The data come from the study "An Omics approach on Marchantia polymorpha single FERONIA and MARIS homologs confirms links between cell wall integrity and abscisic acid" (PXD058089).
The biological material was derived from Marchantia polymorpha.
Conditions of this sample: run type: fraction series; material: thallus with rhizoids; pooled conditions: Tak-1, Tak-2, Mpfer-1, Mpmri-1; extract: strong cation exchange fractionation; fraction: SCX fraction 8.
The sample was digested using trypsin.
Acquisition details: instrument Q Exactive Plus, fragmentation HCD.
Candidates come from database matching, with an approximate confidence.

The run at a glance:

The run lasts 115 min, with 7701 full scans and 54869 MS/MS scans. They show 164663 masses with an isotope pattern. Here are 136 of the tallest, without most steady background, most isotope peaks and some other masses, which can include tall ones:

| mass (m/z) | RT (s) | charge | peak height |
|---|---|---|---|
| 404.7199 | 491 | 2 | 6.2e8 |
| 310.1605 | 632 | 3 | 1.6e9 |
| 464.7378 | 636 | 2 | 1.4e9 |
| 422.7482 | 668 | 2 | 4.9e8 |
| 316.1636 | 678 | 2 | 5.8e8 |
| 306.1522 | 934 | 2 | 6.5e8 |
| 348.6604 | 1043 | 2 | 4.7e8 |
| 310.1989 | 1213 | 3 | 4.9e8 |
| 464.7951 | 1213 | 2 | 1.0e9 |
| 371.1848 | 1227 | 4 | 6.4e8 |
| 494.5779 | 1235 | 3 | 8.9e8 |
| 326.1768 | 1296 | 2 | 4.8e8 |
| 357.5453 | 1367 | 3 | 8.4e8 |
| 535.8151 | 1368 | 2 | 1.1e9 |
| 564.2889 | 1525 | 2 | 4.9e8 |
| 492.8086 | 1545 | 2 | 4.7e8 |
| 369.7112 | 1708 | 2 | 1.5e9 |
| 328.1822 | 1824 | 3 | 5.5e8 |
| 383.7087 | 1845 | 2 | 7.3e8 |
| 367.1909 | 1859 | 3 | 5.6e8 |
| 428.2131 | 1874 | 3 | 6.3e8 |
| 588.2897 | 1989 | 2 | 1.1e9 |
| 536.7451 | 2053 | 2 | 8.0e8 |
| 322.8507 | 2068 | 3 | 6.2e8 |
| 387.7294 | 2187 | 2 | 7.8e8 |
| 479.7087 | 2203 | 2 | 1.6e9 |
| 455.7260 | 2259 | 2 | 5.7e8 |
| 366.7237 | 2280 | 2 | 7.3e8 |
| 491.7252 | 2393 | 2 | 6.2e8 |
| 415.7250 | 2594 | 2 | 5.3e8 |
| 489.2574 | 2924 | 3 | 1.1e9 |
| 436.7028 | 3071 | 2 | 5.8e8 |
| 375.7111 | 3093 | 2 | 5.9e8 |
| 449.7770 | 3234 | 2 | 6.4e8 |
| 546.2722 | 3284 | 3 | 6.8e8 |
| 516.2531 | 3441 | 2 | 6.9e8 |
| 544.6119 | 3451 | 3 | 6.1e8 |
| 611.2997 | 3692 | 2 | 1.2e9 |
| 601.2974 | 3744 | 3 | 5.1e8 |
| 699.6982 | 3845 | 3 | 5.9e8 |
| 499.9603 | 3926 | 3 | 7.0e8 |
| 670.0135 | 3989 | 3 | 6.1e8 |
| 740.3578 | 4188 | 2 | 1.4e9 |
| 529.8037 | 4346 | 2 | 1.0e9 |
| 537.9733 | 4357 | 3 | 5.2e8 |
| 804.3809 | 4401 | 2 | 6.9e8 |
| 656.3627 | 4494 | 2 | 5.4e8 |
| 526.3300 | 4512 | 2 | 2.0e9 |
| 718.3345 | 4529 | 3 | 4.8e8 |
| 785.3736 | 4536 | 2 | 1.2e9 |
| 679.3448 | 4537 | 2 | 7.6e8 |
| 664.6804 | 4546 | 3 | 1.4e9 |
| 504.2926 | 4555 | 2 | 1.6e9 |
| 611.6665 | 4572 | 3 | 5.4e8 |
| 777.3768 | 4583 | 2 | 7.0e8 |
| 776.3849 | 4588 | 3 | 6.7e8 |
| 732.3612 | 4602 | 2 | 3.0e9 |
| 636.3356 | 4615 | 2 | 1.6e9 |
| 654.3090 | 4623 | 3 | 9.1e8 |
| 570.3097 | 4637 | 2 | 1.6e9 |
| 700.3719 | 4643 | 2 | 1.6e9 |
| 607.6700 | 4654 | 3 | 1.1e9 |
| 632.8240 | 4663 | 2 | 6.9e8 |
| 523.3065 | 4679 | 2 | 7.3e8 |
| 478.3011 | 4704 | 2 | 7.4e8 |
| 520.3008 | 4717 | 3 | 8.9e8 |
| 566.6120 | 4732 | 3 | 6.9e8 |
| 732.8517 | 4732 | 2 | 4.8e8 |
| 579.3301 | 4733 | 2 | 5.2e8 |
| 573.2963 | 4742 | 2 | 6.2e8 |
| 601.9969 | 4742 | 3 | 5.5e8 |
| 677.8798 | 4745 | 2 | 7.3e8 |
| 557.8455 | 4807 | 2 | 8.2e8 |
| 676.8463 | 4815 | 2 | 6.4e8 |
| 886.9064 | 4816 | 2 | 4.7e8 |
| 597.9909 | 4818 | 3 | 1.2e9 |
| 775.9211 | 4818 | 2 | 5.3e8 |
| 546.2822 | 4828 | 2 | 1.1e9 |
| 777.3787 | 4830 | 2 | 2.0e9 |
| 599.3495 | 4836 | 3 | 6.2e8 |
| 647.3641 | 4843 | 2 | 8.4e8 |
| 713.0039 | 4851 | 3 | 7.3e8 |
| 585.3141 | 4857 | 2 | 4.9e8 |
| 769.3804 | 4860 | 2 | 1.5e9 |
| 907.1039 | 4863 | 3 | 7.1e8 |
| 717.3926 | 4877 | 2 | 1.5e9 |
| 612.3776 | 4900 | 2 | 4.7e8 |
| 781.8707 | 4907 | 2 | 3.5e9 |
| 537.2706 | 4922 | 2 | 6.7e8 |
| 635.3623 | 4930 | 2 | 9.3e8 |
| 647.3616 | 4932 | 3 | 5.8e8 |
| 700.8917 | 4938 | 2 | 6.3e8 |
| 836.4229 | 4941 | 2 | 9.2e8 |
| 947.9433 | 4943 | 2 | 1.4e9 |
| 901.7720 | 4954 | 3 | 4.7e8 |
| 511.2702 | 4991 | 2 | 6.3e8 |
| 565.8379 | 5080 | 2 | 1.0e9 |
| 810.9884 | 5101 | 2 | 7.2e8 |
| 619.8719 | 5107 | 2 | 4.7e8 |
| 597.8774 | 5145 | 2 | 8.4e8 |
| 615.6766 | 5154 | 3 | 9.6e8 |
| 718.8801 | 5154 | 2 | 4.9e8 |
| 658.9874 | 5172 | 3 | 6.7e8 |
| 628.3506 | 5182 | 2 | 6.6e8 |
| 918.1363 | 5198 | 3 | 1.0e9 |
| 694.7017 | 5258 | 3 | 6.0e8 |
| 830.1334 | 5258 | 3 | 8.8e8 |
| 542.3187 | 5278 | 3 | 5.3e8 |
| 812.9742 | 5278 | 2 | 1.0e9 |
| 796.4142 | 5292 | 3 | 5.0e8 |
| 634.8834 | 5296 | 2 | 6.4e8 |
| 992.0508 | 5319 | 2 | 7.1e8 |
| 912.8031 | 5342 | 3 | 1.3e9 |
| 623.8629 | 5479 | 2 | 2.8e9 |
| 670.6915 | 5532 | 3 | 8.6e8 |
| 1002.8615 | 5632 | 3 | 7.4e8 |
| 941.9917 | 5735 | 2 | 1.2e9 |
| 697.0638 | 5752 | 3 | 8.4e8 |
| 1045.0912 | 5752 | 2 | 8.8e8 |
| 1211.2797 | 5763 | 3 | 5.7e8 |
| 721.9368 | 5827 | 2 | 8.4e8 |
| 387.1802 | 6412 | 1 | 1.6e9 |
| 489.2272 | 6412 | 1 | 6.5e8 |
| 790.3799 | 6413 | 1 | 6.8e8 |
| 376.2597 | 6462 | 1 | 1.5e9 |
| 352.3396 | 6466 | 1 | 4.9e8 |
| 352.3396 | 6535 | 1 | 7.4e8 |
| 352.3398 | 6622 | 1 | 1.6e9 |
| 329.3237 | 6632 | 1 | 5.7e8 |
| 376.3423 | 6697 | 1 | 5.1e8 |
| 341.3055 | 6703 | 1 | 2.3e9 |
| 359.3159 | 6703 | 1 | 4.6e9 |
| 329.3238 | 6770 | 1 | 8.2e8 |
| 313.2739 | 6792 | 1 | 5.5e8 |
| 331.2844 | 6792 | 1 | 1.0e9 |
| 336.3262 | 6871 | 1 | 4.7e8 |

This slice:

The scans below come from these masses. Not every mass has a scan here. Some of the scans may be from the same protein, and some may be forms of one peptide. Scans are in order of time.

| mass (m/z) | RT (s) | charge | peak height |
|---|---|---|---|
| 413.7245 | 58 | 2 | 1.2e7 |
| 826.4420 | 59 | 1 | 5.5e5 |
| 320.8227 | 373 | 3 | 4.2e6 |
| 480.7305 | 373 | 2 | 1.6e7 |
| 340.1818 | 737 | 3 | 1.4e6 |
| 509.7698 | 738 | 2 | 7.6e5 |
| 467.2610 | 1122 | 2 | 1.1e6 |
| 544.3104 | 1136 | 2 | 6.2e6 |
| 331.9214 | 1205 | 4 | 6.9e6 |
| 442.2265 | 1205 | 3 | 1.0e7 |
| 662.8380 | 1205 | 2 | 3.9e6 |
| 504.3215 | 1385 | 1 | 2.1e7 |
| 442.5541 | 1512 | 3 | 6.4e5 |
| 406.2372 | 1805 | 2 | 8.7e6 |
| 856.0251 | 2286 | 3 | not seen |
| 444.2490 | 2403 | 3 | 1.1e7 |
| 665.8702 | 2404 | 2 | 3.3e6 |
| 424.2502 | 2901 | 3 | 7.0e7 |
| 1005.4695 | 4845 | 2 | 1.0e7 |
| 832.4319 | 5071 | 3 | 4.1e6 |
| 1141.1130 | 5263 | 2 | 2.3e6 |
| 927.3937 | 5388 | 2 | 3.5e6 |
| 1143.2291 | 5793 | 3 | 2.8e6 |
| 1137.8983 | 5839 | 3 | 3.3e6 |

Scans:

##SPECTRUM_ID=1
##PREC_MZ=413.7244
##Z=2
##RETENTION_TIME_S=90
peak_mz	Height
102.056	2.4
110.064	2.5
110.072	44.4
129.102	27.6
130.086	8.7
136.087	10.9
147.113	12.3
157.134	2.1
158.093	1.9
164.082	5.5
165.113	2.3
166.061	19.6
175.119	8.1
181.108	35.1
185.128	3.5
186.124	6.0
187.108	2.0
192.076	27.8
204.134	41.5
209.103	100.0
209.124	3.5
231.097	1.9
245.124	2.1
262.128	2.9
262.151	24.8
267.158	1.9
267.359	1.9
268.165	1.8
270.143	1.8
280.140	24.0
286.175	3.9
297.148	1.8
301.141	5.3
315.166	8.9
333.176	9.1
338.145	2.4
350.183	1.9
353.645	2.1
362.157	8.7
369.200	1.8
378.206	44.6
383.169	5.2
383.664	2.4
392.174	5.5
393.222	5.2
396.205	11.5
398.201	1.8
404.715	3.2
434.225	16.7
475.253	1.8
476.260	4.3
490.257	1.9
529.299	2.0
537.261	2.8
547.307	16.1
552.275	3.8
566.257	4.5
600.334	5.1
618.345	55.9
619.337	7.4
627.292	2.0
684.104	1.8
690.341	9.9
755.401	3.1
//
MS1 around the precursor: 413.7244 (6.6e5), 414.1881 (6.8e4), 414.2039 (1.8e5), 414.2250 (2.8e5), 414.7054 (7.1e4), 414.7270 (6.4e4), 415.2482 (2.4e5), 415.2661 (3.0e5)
ID: AHALTEGK
Confidence in the match: 0.99
Protein: C-CAP/cofactor C-like domain-containing protein (AXG93_613s1030, A0A176VNS2)
Peak labels:
mz,ion
209.103,b2
618.345,y6
378.206,y7²⁺
110.072,imm H
204.134,y2
181.108,a2
129.102,y1-H2O
280.140,b3
434.225,y4
547.307,y5
147.113,y1
333.176,y3
315.166,y3-H2O
130.086,y1-NH3
186.124,y2-H2O
393.222,b4
600.334,y6-H2O
476.260,b5-H2O
286.175,int ALT
185.128,int AL
404.715,precursor-H2O²⁺
755.401,y7
262.128,b3-H2O
102.056,imm E
157.134,int AL-CO
187.108,y2-NH3
529.299,y5-H2O
231.097,int TE
268.165,int ALT-H2O
369.200,y7-H2O²⁺

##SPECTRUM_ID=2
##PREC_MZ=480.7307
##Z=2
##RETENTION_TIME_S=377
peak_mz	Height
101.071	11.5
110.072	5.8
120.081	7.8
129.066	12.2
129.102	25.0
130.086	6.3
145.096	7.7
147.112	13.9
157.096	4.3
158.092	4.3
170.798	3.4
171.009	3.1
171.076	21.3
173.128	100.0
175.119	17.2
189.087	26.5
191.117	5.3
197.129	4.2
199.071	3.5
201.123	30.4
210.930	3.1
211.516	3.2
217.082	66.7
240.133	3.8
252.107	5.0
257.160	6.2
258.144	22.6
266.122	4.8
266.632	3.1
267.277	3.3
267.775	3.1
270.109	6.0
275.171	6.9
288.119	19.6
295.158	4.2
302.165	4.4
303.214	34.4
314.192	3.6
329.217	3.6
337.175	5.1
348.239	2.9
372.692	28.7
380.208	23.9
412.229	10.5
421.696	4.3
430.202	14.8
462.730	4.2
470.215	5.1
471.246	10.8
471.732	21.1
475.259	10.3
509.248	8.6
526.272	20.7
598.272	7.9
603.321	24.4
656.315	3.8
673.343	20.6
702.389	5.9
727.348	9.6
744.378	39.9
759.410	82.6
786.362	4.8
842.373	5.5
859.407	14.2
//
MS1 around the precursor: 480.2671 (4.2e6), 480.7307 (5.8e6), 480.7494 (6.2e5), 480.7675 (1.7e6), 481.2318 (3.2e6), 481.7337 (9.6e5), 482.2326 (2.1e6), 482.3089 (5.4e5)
ID: TDAFNHQK
Confidence in the match: 0.99
Protein: C-CAP/cofactor C-like domain-containing protein (AXG93_613s1030, A0A176VNS2)
Peak labels:
mz,ion
217.082,b2
744.378,y6
372.692,y6²⁺
189.087,a2
129.102,y1-H2O
258.144,y2-NH3
526.272,y4
673.343,y5
288.119,b3
430.202,y7²⁺
859.407,y7
147.112,y1
101.071,imm Q
412.229,y3
727.348,y6-NH3
509.248,y4-NH3
120.081,imm F
275.171,y2
130.086,y1-NH3
257.160,y2-H2O
270.109,b3-H2O
110.072,imm H
842.373,y7-NH3
470.215,int AFNH
337.175,y5²⁺
252.107,int NH
266.122,int HQ
421.696,y7-NH3²⁺
656.315,y5-NH3
199.071,b2-H2O
Probable second peptide in the scan: TVGVQGDKR, charge 2, m/z 480.27; its peaks: y1 175.119, b2 201.123, y2 303.214, y4 475.259, y5 603.321, y6 702.389, y7 759.410

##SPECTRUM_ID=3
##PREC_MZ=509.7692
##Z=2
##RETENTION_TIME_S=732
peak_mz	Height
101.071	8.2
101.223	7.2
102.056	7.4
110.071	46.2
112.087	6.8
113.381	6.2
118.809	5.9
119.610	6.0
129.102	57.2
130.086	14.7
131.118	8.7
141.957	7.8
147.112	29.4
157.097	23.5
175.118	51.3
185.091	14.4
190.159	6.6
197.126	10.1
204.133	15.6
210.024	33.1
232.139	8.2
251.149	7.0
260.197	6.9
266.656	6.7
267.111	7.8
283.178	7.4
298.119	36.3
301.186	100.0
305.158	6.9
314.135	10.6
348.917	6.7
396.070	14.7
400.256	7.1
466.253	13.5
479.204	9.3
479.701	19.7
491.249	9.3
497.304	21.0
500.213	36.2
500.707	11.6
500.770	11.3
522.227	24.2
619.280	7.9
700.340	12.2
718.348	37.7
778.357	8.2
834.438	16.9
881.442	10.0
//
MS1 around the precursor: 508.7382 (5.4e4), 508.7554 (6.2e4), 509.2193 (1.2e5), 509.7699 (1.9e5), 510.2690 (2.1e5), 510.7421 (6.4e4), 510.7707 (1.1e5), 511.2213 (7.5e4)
ID: SPEAHPVPGK
Confidence in the match: 0.99
Protein: Uncharacterized protein (AXG93_1617s1300, A0A176W8K9)
Peak labels:
mz,ion
301.186,y3
129.102,y1-H2O
110.071,imm H
718.348,b7
147.112,y1
522.227,b5
157.097,a2
497.304,y5
834.438,y8
204.133,y2
130.086,y1-NH3
185.091,b2
466.253,y9²⁺
700.340,b7-H2O
500.770,precursor-H2O²⁺
314.135,b3
197.126,int PV
619.280,b6
102.056,imm E
400.256,y4

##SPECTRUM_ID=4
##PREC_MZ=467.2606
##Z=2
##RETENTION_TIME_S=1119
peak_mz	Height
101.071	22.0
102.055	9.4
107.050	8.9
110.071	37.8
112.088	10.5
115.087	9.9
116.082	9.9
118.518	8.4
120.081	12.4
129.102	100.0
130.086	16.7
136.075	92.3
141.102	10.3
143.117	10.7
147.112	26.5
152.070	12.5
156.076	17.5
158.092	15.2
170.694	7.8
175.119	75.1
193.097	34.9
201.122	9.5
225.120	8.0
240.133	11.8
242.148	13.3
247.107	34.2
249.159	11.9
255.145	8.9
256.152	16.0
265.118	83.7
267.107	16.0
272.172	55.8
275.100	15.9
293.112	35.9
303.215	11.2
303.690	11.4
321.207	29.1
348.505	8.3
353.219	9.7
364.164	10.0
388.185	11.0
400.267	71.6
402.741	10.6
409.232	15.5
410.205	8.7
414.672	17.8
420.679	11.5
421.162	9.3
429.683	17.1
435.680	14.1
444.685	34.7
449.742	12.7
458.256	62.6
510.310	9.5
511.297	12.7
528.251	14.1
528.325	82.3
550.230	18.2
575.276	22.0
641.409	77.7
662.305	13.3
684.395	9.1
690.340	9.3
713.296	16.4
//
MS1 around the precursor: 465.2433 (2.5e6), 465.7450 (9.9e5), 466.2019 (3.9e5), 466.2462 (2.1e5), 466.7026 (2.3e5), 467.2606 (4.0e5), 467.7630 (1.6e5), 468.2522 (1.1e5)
ID: EYLQKPR
Confidence in the match: 0.99
Protein: Uncharacterized protein (AXG93_1617s1170, A0A176W8E3)
Peak labels:
mz,ion
136.075,imm Y
265.118,a2
528.325,y4
641.409,y5
175.119,y1
400.267,y3
458.256,precursor-H2O²⁺
272.172,y2
293.112,b2
321.207,y5²⁺
101.071,imm Q
256.152,y4-NH3²⁺
275.100,b2-H2O
158.092,y1-NH3
242.148,int LQ
511.297,y4-NH3
388.185,b3-H2O
402.741,y6²⁺
112.088,imm R-NH3
102.055,a1
255.145,y2-NH3

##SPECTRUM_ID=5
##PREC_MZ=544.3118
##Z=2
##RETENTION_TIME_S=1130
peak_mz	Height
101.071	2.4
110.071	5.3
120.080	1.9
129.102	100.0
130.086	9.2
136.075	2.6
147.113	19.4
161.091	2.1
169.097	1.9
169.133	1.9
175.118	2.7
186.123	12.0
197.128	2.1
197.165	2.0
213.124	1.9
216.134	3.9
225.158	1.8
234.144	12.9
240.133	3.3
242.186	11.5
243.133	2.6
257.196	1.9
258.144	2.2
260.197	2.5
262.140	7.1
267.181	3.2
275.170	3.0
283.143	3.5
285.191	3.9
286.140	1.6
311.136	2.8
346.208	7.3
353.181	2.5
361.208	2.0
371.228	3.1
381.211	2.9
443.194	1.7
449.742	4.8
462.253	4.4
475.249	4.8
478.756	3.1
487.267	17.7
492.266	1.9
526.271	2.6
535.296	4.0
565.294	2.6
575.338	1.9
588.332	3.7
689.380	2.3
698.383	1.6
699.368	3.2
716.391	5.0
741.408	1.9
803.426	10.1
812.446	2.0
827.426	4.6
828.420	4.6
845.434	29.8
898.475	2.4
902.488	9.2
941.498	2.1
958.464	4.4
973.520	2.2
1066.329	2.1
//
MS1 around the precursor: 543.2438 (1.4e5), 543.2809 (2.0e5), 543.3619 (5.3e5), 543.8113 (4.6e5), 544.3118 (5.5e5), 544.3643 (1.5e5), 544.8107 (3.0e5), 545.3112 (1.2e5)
ID: GKVNNITVDK
Confidence in the match: 0.99
Protein: C-CAP/cofactor C-like domain-containing protein (AXG93_613s1030, A0A176VNS2)
Peak labels:
mz,ion
129.102,y1-H2O
147.113,y1
186.123,b2
803.426,y7
130.086,y1-NH3
902.488,y8
262.140,y2
462.253,y4
535.296,precursor-H2O²⁺
285.191,b3
267.181,b3-H2O
689.380,y6
941.498,b9
361.208,y3
169.097,b2-NH3
575.338,y5
257.196,a3
Probable second peptide in the scan: LKEQLEAQK, charge 2, m/z 543.81; its peaks: b2 242.186, y2 275.170, y3 346.208, b3 371.228, y4 475.249, y5 588.332, y6 716.391, b6 741.408, b7 812.446, y7 845.434

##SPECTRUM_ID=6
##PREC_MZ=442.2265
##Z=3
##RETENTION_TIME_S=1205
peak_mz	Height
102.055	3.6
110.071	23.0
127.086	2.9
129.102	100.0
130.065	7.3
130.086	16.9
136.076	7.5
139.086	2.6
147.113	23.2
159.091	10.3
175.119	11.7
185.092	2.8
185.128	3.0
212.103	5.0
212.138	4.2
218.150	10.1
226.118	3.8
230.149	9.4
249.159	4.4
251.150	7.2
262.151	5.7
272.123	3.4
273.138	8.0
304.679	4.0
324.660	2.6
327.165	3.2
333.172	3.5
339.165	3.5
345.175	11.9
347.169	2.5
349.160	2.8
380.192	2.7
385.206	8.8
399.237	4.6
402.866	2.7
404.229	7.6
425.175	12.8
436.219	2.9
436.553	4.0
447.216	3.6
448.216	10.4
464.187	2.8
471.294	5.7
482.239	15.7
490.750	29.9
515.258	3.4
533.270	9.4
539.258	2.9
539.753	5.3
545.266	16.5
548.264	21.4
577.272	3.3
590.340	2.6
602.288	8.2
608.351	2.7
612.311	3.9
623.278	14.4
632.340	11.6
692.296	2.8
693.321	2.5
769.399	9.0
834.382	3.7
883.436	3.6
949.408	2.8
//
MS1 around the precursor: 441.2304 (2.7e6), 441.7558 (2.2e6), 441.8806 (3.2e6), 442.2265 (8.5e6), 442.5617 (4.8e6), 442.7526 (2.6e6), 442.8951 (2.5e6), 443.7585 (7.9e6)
ID: TKDPNHVEWAK
Confidence in the match: 0.99
Protein: C-CAP/cofactor C-like domain-containing protein (AXG93_613s1030, A0A176VNS2)
Peak labels:
mz,ion
129.102,y1-H2O
490.750,y8²⁺
147.113,y1
110.071,imm H
548.264,y9²⁺
130.086,y1-NH3
482.239,y8-NH3²⁺
345.175,b3
632.340,y5
159.091,imm W
218.150,y2
230.149,b2
533.270,y4
769.399,y6
385.206,y6²⁺
404.229,y3
539.753,y9-NH3²⁺
212.103,int PN
212.138,b2-H2O
436.553,precursor-NH3³⁺
612.311,y10²⁺
883.436,y7
102.055,imm E
515.258,y4-H2O
577.272,int PNHVE
327.165,b3-H2O
436.219,precursor-H2O³⁺
539.258,y9-H2O²⁺
349.160,int PNH
464.187,int DPNH
347.169,b6²⁺

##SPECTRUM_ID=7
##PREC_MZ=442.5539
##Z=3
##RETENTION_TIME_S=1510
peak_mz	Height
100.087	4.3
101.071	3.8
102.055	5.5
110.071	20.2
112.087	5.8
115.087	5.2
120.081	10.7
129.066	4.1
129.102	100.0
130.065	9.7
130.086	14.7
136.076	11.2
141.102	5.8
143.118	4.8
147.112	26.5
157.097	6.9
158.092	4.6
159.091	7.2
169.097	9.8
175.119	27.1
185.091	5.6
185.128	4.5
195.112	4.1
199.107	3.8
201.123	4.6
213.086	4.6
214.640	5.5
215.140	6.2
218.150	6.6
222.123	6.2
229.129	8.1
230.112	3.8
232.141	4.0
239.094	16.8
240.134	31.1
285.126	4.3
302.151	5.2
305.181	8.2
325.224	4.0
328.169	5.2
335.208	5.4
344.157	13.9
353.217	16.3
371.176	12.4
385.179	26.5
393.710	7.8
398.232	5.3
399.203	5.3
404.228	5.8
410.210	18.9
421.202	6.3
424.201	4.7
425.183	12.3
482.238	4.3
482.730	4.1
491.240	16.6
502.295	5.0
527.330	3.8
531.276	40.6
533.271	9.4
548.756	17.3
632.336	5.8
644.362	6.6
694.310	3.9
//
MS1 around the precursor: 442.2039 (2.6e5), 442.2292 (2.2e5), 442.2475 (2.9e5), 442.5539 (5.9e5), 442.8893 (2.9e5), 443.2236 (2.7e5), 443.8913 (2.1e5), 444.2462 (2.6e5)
Relative to scan 6, the neutral mass is about 0.98 Da heavier. The peaks in common include that scan's y1, y2, y3, y4 and y5. Moved by the same mass, divided by the ion's charge: scan 6's y8²⁺ to 491.240, y9²⁺ to 548.756.
ID: TKDPN[+0.9840]HVEWAK
Confidence in the match: 0.95
Protein: C-CAP/cofactor C-like domain-containing protein (AXG93_613s1030, A0A176VNS2)
Peak labels:
mz,ion
129.102,y1-H2O
147.112,y1
110.071,imm H
548.756,y9²⁺
491.240,y8²⁺
130.086,y1-NH3
533.271,y4
159.091,imm W
218.150,y2
404.228,y3
632.336,y5
102.055,imm E
201.123,y2-NH3
482.238,y8-H2O²⁺
482.730,y8-NH3²⁺
694.310,b6

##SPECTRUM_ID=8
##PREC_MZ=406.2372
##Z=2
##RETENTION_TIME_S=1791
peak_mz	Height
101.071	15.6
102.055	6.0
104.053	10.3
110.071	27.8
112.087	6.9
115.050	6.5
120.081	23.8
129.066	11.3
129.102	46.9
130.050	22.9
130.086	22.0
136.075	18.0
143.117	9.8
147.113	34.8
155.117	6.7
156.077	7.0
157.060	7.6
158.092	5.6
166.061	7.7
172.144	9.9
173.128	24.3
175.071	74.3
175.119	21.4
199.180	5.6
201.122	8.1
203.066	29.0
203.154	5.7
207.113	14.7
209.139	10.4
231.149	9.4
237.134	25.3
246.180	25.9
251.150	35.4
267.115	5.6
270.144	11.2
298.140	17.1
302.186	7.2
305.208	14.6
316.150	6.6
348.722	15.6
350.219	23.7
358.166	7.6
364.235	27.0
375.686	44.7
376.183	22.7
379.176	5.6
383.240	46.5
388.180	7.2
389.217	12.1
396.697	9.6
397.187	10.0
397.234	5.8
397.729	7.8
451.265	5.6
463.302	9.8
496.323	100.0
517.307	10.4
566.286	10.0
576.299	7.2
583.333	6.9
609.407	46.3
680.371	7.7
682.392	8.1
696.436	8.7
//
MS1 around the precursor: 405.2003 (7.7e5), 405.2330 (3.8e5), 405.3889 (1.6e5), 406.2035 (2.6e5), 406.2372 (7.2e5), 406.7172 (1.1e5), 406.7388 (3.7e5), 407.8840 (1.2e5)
ID: DSIIHVK
Confidence in the match: 0.99
Protein: C-CAP/cofactor C-like domain-containing protein (AXG93_613s1030, A0A176VNS2)
Peak labels:
mz,ion
496.323,y4
175.071,a2
129.102,y1-H2O
383.240,y3
609.407,y5
251.150,int IH
147.113,y1
203.066,b2
110.071,imm H
364.235,int IIH
246.180,y2
237.134,int HV
173.128,int SI-CO
350.219,int IHV
130.086,y1-NH3
298.140,b3-H2O
348.722,y6²⁺
305.208,y5²⁺
209.139,int HV-CO
463.302,int IIHV
696.436,y6
201.122,int SI
316.150,b3
397.234,precursor-H2O²⁺
451.265,int SIIH

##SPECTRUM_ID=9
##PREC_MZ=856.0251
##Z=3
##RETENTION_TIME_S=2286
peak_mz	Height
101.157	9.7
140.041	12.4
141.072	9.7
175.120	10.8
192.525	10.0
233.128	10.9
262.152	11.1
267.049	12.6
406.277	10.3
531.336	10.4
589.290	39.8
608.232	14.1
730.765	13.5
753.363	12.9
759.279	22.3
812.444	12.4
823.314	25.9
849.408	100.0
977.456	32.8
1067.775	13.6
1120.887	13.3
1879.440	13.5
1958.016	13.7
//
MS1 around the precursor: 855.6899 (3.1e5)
ID: MSDPHYSHSSSEDGAGAPYPSTER via the M+1 peak
Confidence in the match: 0.90
Protein: Uncharacterized protein (AXG93_1617s1170, A0A176W8E3)
Peak labels:
mz,ion
849.408,y7
589.290,y5
977.456,y9
823.314,b16²⁺
759.279,b14²⁺
730.765,b13²⁺
175.120,y1

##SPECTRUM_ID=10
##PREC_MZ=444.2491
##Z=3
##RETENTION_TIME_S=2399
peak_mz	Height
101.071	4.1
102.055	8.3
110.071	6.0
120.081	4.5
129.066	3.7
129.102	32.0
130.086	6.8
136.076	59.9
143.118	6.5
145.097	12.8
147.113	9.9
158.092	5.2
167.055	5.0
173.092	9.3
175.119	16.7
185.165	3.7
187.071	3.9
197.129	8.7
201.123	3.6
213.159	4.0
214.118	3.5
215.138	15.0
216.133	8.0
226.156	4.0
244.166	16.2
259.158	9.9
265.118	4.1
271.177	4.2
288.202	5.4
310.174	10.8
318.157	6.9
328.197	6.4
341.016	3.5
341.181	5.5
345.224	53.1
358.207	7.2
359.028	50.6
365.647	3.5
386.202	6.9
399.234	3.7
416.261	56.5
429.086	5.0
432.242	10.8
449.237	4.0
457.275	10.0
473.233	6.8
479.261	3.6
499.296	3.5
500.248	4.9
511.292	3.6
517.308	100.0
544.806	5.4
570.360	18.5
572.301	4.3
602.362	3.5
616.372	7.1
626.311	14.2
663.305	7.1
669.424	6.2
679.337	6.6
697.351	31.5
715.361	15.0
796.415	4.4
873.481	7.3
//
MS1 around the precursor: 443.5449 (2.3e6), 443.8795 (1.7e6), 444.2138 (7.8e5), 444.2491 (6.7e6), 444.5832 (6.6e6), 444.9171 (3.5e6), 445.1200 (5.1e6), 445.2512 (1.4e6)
ID: ELSKGEAVTAGLR
Confidence in the match: 0.99
Protein: C-CAP/cofactor C-like domain-containing protein (AXG93_613s1030, A0A176VNS2)
Peak labels:
mz,ion
517.308,y5
416.261,y4
345.224,y3
697.351,b7-H2O
175.119,y1
715.361,b7
215.138,a2
626.311,b6-H2O
145.097,int TA-CO
259.158,y5²⁺
173.092,int TA
102.055,a1
216.133,int SK
873.481,y9
616.372,y6
386.202,int KGEA
328.197,y3-NH3
544.806,y11²⁺
288.202,y2
158.092,y1-NH3
796.415,b8-H2O
271.177,y2-NH3
101.071,int AG-CO
449.237,b9-H2O²⁺
187.071,int GE
399.234,y4-NH3
129.066,int AG
201.123,int LS
499.296,y5-H2O

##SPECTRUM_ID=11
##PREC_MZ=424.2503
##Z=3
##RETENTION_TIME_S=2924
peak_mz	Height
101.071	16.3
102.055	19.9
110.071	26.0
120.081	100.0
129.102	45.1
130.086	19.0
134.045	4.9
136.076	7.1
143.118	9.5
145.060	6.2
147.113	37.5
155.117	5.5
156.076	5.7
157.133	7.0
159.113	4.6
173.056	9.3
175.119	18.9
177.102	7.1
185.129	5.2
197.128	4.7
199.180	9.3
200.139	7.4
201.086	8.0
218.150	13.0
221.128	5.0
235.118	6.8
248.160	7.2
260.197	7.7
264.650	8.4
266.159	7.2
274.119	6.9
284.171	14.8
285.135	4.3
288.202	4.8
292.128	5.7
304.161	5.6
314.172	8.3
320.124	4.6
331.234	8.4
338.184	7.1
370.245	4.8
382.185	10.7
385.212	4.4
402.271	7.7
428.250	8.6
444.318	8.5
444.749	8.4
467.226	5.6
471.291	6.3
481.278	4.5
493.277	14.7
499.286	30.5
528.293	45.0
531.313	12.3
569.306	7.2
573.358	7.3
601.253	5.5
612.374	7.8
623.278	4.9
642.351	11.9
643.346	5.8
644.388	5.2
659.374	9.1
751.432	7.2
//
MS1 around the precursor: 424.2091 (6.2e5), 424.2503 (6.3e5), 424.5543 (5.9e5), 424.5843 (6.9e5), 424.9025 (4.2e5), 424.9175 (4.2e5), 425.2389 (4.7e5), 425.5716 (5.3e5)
ID: KAEVALQEALAK
Confidence in the match: 0.99
Protein: Uncharacterized protein (AXG93_1617s1170, A0A176W8E3)
Peak labels:
mz,ion
129.102,y1-H2O
147.113,y1
499.286,b5
102.055,imm E
130.086,y1-NH3
101.071,imm Q
218.150,y2
531.313,y5
642.351,y6-NH3
659.374,y6
428.250,b4
331.234,y3
314.172,int EAL
612.374,b6
402.271,y4
200.139,b2
266.159,y5²⁺
471.291,a5
481.278,b5-H2O

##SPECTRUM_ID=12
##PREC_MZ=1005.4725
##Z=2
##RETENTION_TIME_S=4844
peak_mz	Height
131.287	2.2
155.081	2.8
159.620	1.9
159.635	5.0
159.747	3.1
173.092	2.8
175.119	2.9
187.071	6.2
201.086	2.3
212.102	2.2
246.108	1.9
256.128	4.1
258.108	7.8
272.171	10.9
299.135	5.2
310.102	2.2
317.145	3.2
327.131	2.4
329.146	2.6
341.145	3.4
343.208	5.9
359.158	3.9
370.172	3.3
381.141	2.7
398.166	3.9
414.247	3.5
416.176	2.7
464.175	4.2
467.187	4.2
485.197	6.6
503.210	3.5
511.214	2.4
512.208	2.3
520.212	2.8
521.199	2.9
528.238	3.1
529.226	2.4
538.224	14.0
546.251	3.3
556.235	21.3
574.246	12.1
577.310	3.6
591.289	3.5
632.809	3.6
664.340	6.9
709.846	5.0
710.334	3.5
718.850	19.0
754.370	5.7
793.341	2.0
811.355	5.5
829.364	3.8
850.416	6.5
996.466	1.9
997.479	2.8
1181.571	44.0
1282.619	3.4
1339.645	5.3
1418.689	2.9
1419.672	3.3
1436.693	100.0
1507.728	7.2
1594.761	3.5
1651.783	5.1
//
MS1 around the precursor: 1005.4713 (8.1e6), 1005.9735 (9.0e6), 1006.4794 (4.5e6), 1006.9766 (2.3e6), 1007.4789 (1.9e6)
ID: GEATGSAPGTPSFWSYAAPR
Confidence in the match: 0.99
Protein: Uncharacterized protein (AXG93_1617s1300, A0A176W8K9)
Peak labels:
mz,ion
1436.693,y13
1181.571,y10
556.235,b7-H2O
718.850,y13²⁺
574.246,b7
272.171,y2
258.108,b3
1507.728,y14
664.340,y6
485.197,b6-H2O
850.416,y7
187.071,b2
343.208,y3
754.370,y14²⁺
811.355,b10-H2O
1339.645,y12
1651.783,y16
709.846,y13-H2O²⁺
256.128,int SAP
398.166,b5-H2O
359.158,b4
829.364,b10
577.310,y5
632.809,y11-H2O²⁺
1594.761,y15
503.210,b6
591.289,y10²⁺
414.247,y4
710.334,y13-NH3²⁺
1282.619,y11
341.145,b4-H2O
546.251,a7
1419.672,y13-NH3
317.145,int ATGS
1418.689,y13-H2O
175.119,y1
173.092,int AT
997.479,y8
155.081,int PG
416.176,b5
201.086,int EA
246.108,int TGS
996.466,precursor-H2O²⁺

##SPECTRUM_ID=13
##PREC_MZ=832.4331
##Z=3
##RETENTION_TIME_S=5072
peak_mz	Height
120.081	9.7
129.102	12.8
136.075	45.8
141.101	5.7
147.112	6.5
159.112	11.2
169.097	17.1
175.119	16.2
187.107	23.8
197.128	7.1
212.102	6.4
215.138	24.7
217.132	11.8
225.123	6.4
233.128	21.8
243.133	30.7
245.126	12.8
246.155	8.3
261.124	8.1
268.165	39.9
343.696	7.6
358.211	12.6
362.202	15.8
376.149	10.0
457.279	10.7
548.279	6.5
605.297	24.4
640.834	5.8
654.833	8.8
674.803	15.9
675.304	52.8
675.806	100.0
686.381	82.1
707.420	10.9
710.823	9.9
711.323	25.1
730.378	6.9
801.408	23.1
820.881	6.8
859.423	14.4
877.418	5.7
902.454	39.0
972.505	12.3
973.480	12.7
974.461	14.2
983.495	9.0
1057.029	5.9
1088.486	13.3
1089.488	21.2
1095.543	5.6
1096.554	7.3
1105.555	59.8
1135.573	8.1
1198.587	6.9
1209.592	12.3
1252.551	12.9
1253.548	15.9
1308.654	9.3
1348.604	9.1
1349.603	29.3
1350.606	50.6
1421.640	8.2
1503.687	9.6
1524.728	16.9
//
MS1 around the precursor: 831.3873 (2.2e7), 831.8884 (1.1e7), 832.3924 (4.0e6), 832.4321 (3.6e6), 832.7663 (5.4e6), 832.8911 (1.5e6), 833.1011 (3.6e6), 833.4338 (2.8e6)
ID: VSVPFLVLHGTDDNVTDPNLSQK
Confidence in the match: 0.99
Protein: Serine aminopeptidase S33 domain-containing protein (AXG93_961s1340, A0A176VTJ5)
Peak labels:
mz,ion
686.381,y6
1105.555,y20²⁺
268.165,b3-H2O
902.454,y8
187.107,b2
801.408,y7
169.097,b2-H2O
362.202,y3
129.102,y1-H2O
358.211,int PFL
159.112,a2
707.420,int PFLVLH
457.279,y4-H2O
120.081,imm F
1503.687,y14
983.495,y18²⁺
343.696,y6²⁺
1096.554,y20-H2O²⁺
820.881,y15²⁺
147.112,y1
1057.029,y19²⁺
877.418,y16²⁺

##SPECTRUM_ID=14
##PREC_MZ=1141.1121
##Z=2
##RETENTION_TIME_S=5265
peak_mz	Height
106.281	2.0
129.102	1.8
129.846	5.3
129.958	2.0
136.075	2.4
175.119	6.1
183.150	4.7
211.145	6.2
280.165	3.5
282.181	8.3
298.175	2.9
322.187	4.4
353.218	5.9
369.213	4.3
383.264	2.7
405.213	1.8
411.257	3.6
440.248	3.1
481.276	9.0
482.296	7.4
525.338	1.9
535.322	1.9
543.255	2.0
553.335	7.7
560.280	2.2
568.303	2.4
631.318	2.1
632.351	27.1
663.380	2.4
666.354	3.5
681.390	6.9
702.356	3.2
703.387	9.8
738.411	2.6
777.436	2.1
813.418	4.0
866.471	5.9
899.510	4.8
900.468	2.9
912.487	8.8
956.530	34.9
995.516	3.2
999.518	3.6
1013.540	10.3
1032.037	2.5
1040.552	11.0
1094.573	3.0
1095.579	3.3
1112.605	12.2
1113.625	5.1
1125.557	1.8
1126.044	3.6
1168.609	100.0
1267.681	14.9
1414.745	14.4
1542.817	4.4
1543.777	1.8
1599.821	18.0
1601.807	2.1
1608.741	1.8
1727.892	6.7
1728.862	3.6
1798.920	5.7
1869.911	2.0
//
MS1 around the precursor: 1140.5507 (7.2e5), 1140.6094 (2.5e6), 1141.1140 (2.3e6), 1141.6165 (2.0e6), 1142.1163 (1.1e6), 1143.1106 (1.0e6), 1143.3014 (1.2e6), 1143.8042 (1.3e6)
ID: LSPLAAQGQFVPDGPVAPNVFR via the M+1 peak
Confidence in the match: 0.99
Protein: Serine aminopeptidase S33 domain-containing protein (AXG93_961s1340, A0A176VTJ5)
Peak labels:
mz,ion
1168.609,y11
956.530,y9
632.351,y5
1599.821,y15
1267.681,y12
1414.745,y13
1112.605,b11
1040.552,y20²⁺
1013.540,b10
703.387,y6
481.276,int PLAAQ
282.181,int PLA
553.335,b6
482.296,b5
681.390,b7
1727.892,y16
211.145,int PL
175.119,y1
353.218,int PLAA
866.471,b9
1798.920,y17
899.510,y8
183.150,int PL-CO
322.187,y2
1542.817,y14
369.213,int SPLA
411.257,b4
280.165,b3-H2O
1095.579,b11-NH3
298.175,b3
383.264,a4
738.411,b8
1032.037,y20-NH3²⁺
663.380,b7-H2O
525.338,a6
535.322,b6-H2O

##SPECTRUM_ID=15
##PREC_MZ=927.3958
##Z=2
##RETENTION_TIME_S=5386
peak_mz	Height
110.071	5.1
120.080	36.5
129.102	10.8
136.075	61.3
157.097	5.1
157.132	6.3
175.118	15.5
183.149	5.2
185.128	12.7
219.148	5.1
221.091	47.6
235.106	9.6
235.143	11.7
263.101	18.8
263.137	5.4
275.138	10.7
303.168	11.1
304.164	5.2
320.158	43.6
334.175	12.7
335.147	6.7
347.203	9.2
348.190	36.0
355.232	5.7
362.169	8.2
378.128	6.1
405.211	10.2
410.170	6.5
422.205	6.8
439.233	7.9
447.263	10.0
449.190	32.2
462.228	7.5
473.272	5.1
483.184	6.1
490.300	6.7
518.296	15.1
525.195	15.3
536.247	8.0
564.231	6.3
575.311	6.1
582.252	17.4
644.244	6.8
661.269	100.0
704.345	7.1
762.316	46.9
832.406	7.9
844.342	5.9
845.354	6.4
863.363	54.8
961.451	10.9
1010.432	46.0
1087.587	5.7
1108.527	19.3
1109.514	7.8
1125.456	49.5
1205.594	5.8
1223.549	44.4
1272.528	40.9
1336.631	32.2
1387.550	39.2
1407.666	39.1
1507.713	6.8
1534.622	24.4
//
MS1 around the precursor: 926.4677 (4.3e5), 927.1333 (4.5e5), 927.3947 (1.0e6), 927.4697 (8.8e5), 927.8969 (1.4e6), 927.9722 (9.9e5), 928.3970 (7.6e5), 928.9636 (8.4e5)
ID: YGVFDFDFTTPDNC[+57.0215]R
Confidence in the match: 0.99
Protein: ADF-H domain-containing protein (AXG93_2520s1150, A0A176W3J9)
Peak labels:
mz,ion
661.269,y5
136.075,imm Y
863.363,y7
1125.456,y9
221.091,b2
762.316,y6
1010.432,y8
320.158,b3
1272.528,y10
1387.550,y11
120.080,imm F
449.190,y3
1534.622,y12
263.101,int FD
582.252,b5
175.118,y1
525.195,int FDFD
129.102,int GV-CO
235.106,int FD-CO
362.169,int VFD
644.244,y5-NH3
335.147,y2
410.170,int FDF
845.354,y7-H2O
378.128,int DFD
844.342,b7
304.164,int GVF
157.097,int GV
Probable second peptide in the scan: LAYVAIDFEQELDTAR, charge 2, m/z 927.47; its peaks: b2 185.128, y3 347.203, b3 348.190, y4 462.228, b5 518.296, y5 575.311, y7 832.406, y8 961.451, y9 1108.527, y10 1223.549, y11 1336.631, y12 1407.666

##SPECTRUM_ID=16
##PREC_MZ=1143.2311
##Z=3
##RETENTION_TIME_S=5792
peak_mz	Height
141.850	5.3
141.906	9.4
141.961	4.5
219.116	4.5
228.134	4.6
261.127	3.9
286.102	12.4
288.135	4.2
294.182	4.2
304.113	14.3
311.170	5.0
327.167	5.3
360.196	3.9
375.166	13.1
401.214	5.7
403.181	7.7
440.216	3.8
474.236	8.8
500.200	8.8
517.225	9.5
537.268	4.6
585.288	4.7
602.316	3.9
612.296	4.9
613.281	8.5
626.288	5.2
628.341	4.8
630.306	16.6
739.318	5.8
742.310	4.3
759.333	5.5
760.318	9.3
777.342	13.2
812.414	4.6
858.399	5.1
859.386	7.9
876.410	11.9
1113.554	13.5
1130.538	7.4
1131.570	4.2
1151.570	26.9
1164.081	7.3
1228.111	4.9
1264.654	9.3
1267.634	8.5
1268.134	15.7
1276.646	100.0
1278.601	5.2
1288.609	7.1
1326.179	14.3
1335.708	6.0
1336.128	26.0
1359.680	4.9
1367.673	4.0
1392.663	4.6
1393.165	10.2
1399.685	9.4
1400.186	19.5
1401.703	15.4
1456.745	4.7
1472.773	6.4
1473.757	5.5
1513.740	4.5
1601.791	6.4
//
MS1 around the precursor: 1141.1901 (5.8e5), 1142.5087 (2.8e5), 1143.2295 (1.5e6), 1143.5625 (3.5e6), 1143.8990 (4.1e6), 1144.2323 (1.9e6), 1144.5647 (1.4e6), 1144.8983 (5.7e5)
ID: SSEVNIM[+15.9949]VPGATPEADLVEHALPEQFLNEFK
Confidence in the match: 0.99
Protein: C-CAP/cofactor C-like domain-containing protein (AXG93_613s1030, A0A176VNS2)
Peak labels:
mz,ion
1276.646,y23²⁺
1151.570,y9
1400.186,y25²⁺+i
630.306,b6
1268.134,y23-H2O²⁺+i
1326.179,y24²⁺
304.113,b3
1113.554,y19²⁺
777.342,b7
375.166,int NIM[+15.9949]
286.102,b3-H2O
876.410,b8
517.225,b5
1399.685,y25²⁺
760.318,b7-NH3
1264.654,y10
474.236,int VNIM[+15.9949]
500.200,b5-NH3
1267.634,y23-H2O²⁺
613.281,b6-NH3
859.386,b8-NH3
403.181,b4
1130.538,b22-NH3²⁺
1164.081,y20²⁺
1601.791,y13
759.333,b7-H2O
327.167,int PGAT
858.399,b8-H2O
1228.111,y22²⁺
612.296,b6-H2O
228.134,int NI
537.268,y4
812.414,b8-CH4SO
294.182,y2
360.196,int IM[+15.9949]V
602.316,a6
261.127,int IM[+15.9949]

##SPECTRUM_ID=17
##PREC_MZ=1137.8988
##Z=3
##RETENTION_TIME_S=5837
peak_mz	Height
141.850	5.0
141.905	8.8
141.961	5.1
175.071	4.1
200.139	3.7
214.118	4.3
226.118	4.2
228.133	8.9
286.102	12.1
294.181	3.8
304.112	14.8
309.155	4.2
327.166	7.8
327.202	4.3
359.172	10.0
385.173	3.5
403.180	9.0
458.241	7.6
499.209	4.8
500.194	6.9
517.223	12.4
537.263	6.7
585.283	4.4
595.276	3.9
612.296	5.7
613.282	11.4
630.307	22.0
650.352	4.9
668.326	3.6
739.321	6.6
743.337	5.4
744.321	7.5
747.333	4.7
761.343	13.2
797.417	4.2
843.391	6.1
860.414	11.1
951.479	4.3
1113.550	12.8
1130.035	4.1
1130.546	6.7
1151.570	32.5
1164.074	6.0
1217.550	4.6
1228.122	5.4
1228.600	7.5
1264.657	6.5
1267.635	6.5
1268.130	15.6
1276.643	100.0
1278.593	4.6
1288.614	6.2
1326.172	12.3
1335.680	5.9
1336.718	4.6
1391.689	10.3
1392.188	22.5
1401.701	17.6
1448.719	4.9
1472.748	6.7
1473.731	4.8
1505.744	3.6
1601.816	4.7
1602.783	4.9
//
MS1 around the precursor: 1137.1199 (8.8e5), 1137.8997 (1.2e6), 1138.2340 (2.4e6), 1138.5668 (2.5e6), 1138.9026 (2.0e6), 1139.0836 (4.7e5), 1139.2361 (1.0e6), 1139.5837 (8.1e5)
Against scan 16, the neutral mass is about 16.00 Da lighter. Recurring here: that scan's y9, y10, y13, y19²⁺, y20²⁺, y22²⁺, y23²⁺ and y24²⁺. Moved by the same mass, divided by the ion's charge: that scan's b7 to 761.343, b8 to 860.414, y25²⁺ to 1391.689.
ID: SSEVNIMVPGATPEADLVEHALPEQFLNEFK
Confidence in the match: 0.99
Protein: C-CAP/cofactor C-like domain-containing protein (AXG93_613s1030, A0A176VNS2)
Peak labels:
mz,ion
1276.643,y23²⁺
1151.570,y9
1392.188,y25²⁺+i
630.307,b6
1268.130,y23-NH3²⁺
304.112,b3
761.343,b7
1113.550,y19²⁺
517.223,b5
1326.172,y24²⁺
286.102,b3-H2O
613.282,b6-NH3
860.414,b8
1391.689,y25²⁺
359.172,int NIM
403.180,b4
228.133,int NI
327.166,int PGAT
458.241,int VNIM
744.321,b7-NH3
500.194,b5-NH3
537.263,y4
1472.748,y12
1264.657,y10
1267.635,y23-H2O²⁺
843.391,b8-NH3
1164.074,y20²⁺
1335.680,y11
612.296,b6-H2O
743.337,b7-H2O
1228.122,y22²⁺
650.352,y5
499.209,b5-H2O
1601.816,y13
327.202,int VNI
214.118,int VN
797.417,y6
226.118,int PGA
175.071,b2
294.181,y2
200.139,int NI-CO
385.173,b4-H2O

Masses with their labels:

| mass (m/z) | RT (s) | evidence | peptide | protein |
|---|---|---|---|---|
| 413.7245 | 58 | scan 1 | AHALTEGK | C-CAP/cofactor C-like domain-containing protein (A0A176VNS2) |
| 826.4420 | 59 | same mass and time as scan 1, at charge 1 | AHALTEGK | C-CAP/cofactor C-like domain-containing protein (A0A176VNS2) |
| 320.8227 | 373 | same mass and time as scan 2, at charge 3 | TDAFNHQK | C-CAP/cofactor C-like domain-containing protein (A0A176VNS2) |
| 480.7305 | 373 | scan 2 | TDAFNHQK | C-CAP/cofactor C-like domain-containing protein (A0A176VNS2) |
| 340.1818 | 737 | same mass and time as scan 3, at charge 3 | SPEAHPVPGK | Uncharacterized protein (A0A176W8K9) |
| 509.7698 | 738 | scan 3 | SPEAHPVPGK | Uncharacterized protein (A0A176W8K9) |
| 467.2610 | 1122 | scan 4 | EYLQKPR | Uncharacterized protein (A0A176W8E3) |
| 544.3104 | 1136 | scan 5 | GKVNNITVDK | C-CAP/cofactor C-like domain-containing protein (A0A176VNS2) |
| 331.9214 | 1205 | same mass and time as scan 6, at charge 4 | TKDPNHVEWAK | C-CAP/cofactor C-like domain-containing protein (A0A176VNS2) |
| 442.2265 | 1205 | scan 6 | TKDPNHVEWAK | C-CAP/cofactor C-like domain-containing protein (A0A176VNS2) |
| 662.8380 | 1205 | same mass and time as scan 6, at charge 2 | TKDPNHVEWAK | C-CAP/cofactor C-like domain-containing protein (A0A176VNS2) |
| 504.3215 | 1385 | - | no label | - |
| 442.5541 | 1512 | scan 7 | TKDPN[+0.9840]HVEWAK | C-CAP/cofactor C-like domain-containing protein (A0A176VNS2) |
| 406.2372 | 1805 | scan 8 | DSIIHVK | C-CAP/cofactor C-like domain-containing protein (A0A176VNS2) |
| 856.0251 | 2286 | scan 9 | MSDPHYSHSSSEDGAGAPYPSTER via the M+1 peak | Uncharacterized protein (A0A176W8E3) |
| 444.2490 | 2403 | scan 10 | ELSKGEAVTAGLR | C-CAP/cofactor C-like domain-containing protein (A0A176VNS2) |
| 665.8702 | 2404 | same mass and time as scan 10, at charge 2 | ELSKGEAVTAGLR | C-CAP/cofactor C-like domain-containing protein (A0A176VNS2) |
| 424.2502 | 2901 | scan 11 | KAEVALQEALAK | Uncharacterized protein (A0A176W8E3) |
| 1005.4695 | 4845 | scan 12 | GEATGSAPGTPSFWSYAAPR | Uncharacterized protein (A0A176W8K9) |
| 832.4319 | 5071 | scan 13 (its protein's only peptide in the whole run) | VSVPFLVLHGTDDNVTDPNLSQK | Serine aminopeptidase S33 domain-containing protein (A0A176VTJ5) (rests on one peptide) |
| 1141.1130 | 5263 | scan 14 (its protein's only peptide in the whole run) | LSPLAAQGQFVPDGPVAPNVFR via the M+1 peak | Serine aminopeptidase S33 domain-containing protein (A0A176VTJ5) (rests on one peptide) |
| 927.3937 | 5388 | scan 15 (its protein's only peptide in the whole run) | YGVFDFDFTTPDNC[+57.0215]R | ADF-H domain-containing protein (A0A176W3J9) (rests on one peptide) |
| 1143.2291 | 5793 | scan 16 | SSEVNIM[+15.9949]VPGATPEADLVEHALPEQFLNEFK | C-CAP/cofactor C-like domain-containing protein (A0A176VNS2) |
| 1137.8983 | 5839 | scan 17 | SSEVNIMVPGATPEADLVEHALPEQFLNEFK | C-CAP/cofactor C-like domain-containing protein (A0A176VNS2) |

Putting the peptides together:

- Scans 1, 2, 5, 6, 7, 8, 10, 16 and 17: 7 peptides of C-CAP/cofactor C-like domain-containing protein (AXG93_613s1030, A0A176VNS2). These scans cover residues 136-143, 145-152, 200-210, 309-321, 400-416 and 476-506 of its 520 residues.
- Scans 3 and 12: 2 peptides of Uncharacterized protein (AXG93_1617s1300, A0A176W8K9). These scans cover residues 93-122 of its 337 residues.
- Scans 4, 9 and 11: 3 peptides of Uncharacterized protein (AXG93_1617s1170, A0A176W8E3). These scans cover residues 305-316, 810-816 and 852-875 of its 1155 residues.
- Scans 13 and 14: 2 peptides of Serine aminopeptidase S33 domain-containing protein (AXG93_961s1340, A0A176VTJ5). These scans cover residues 186-207 and 248-270 of its 325 residues.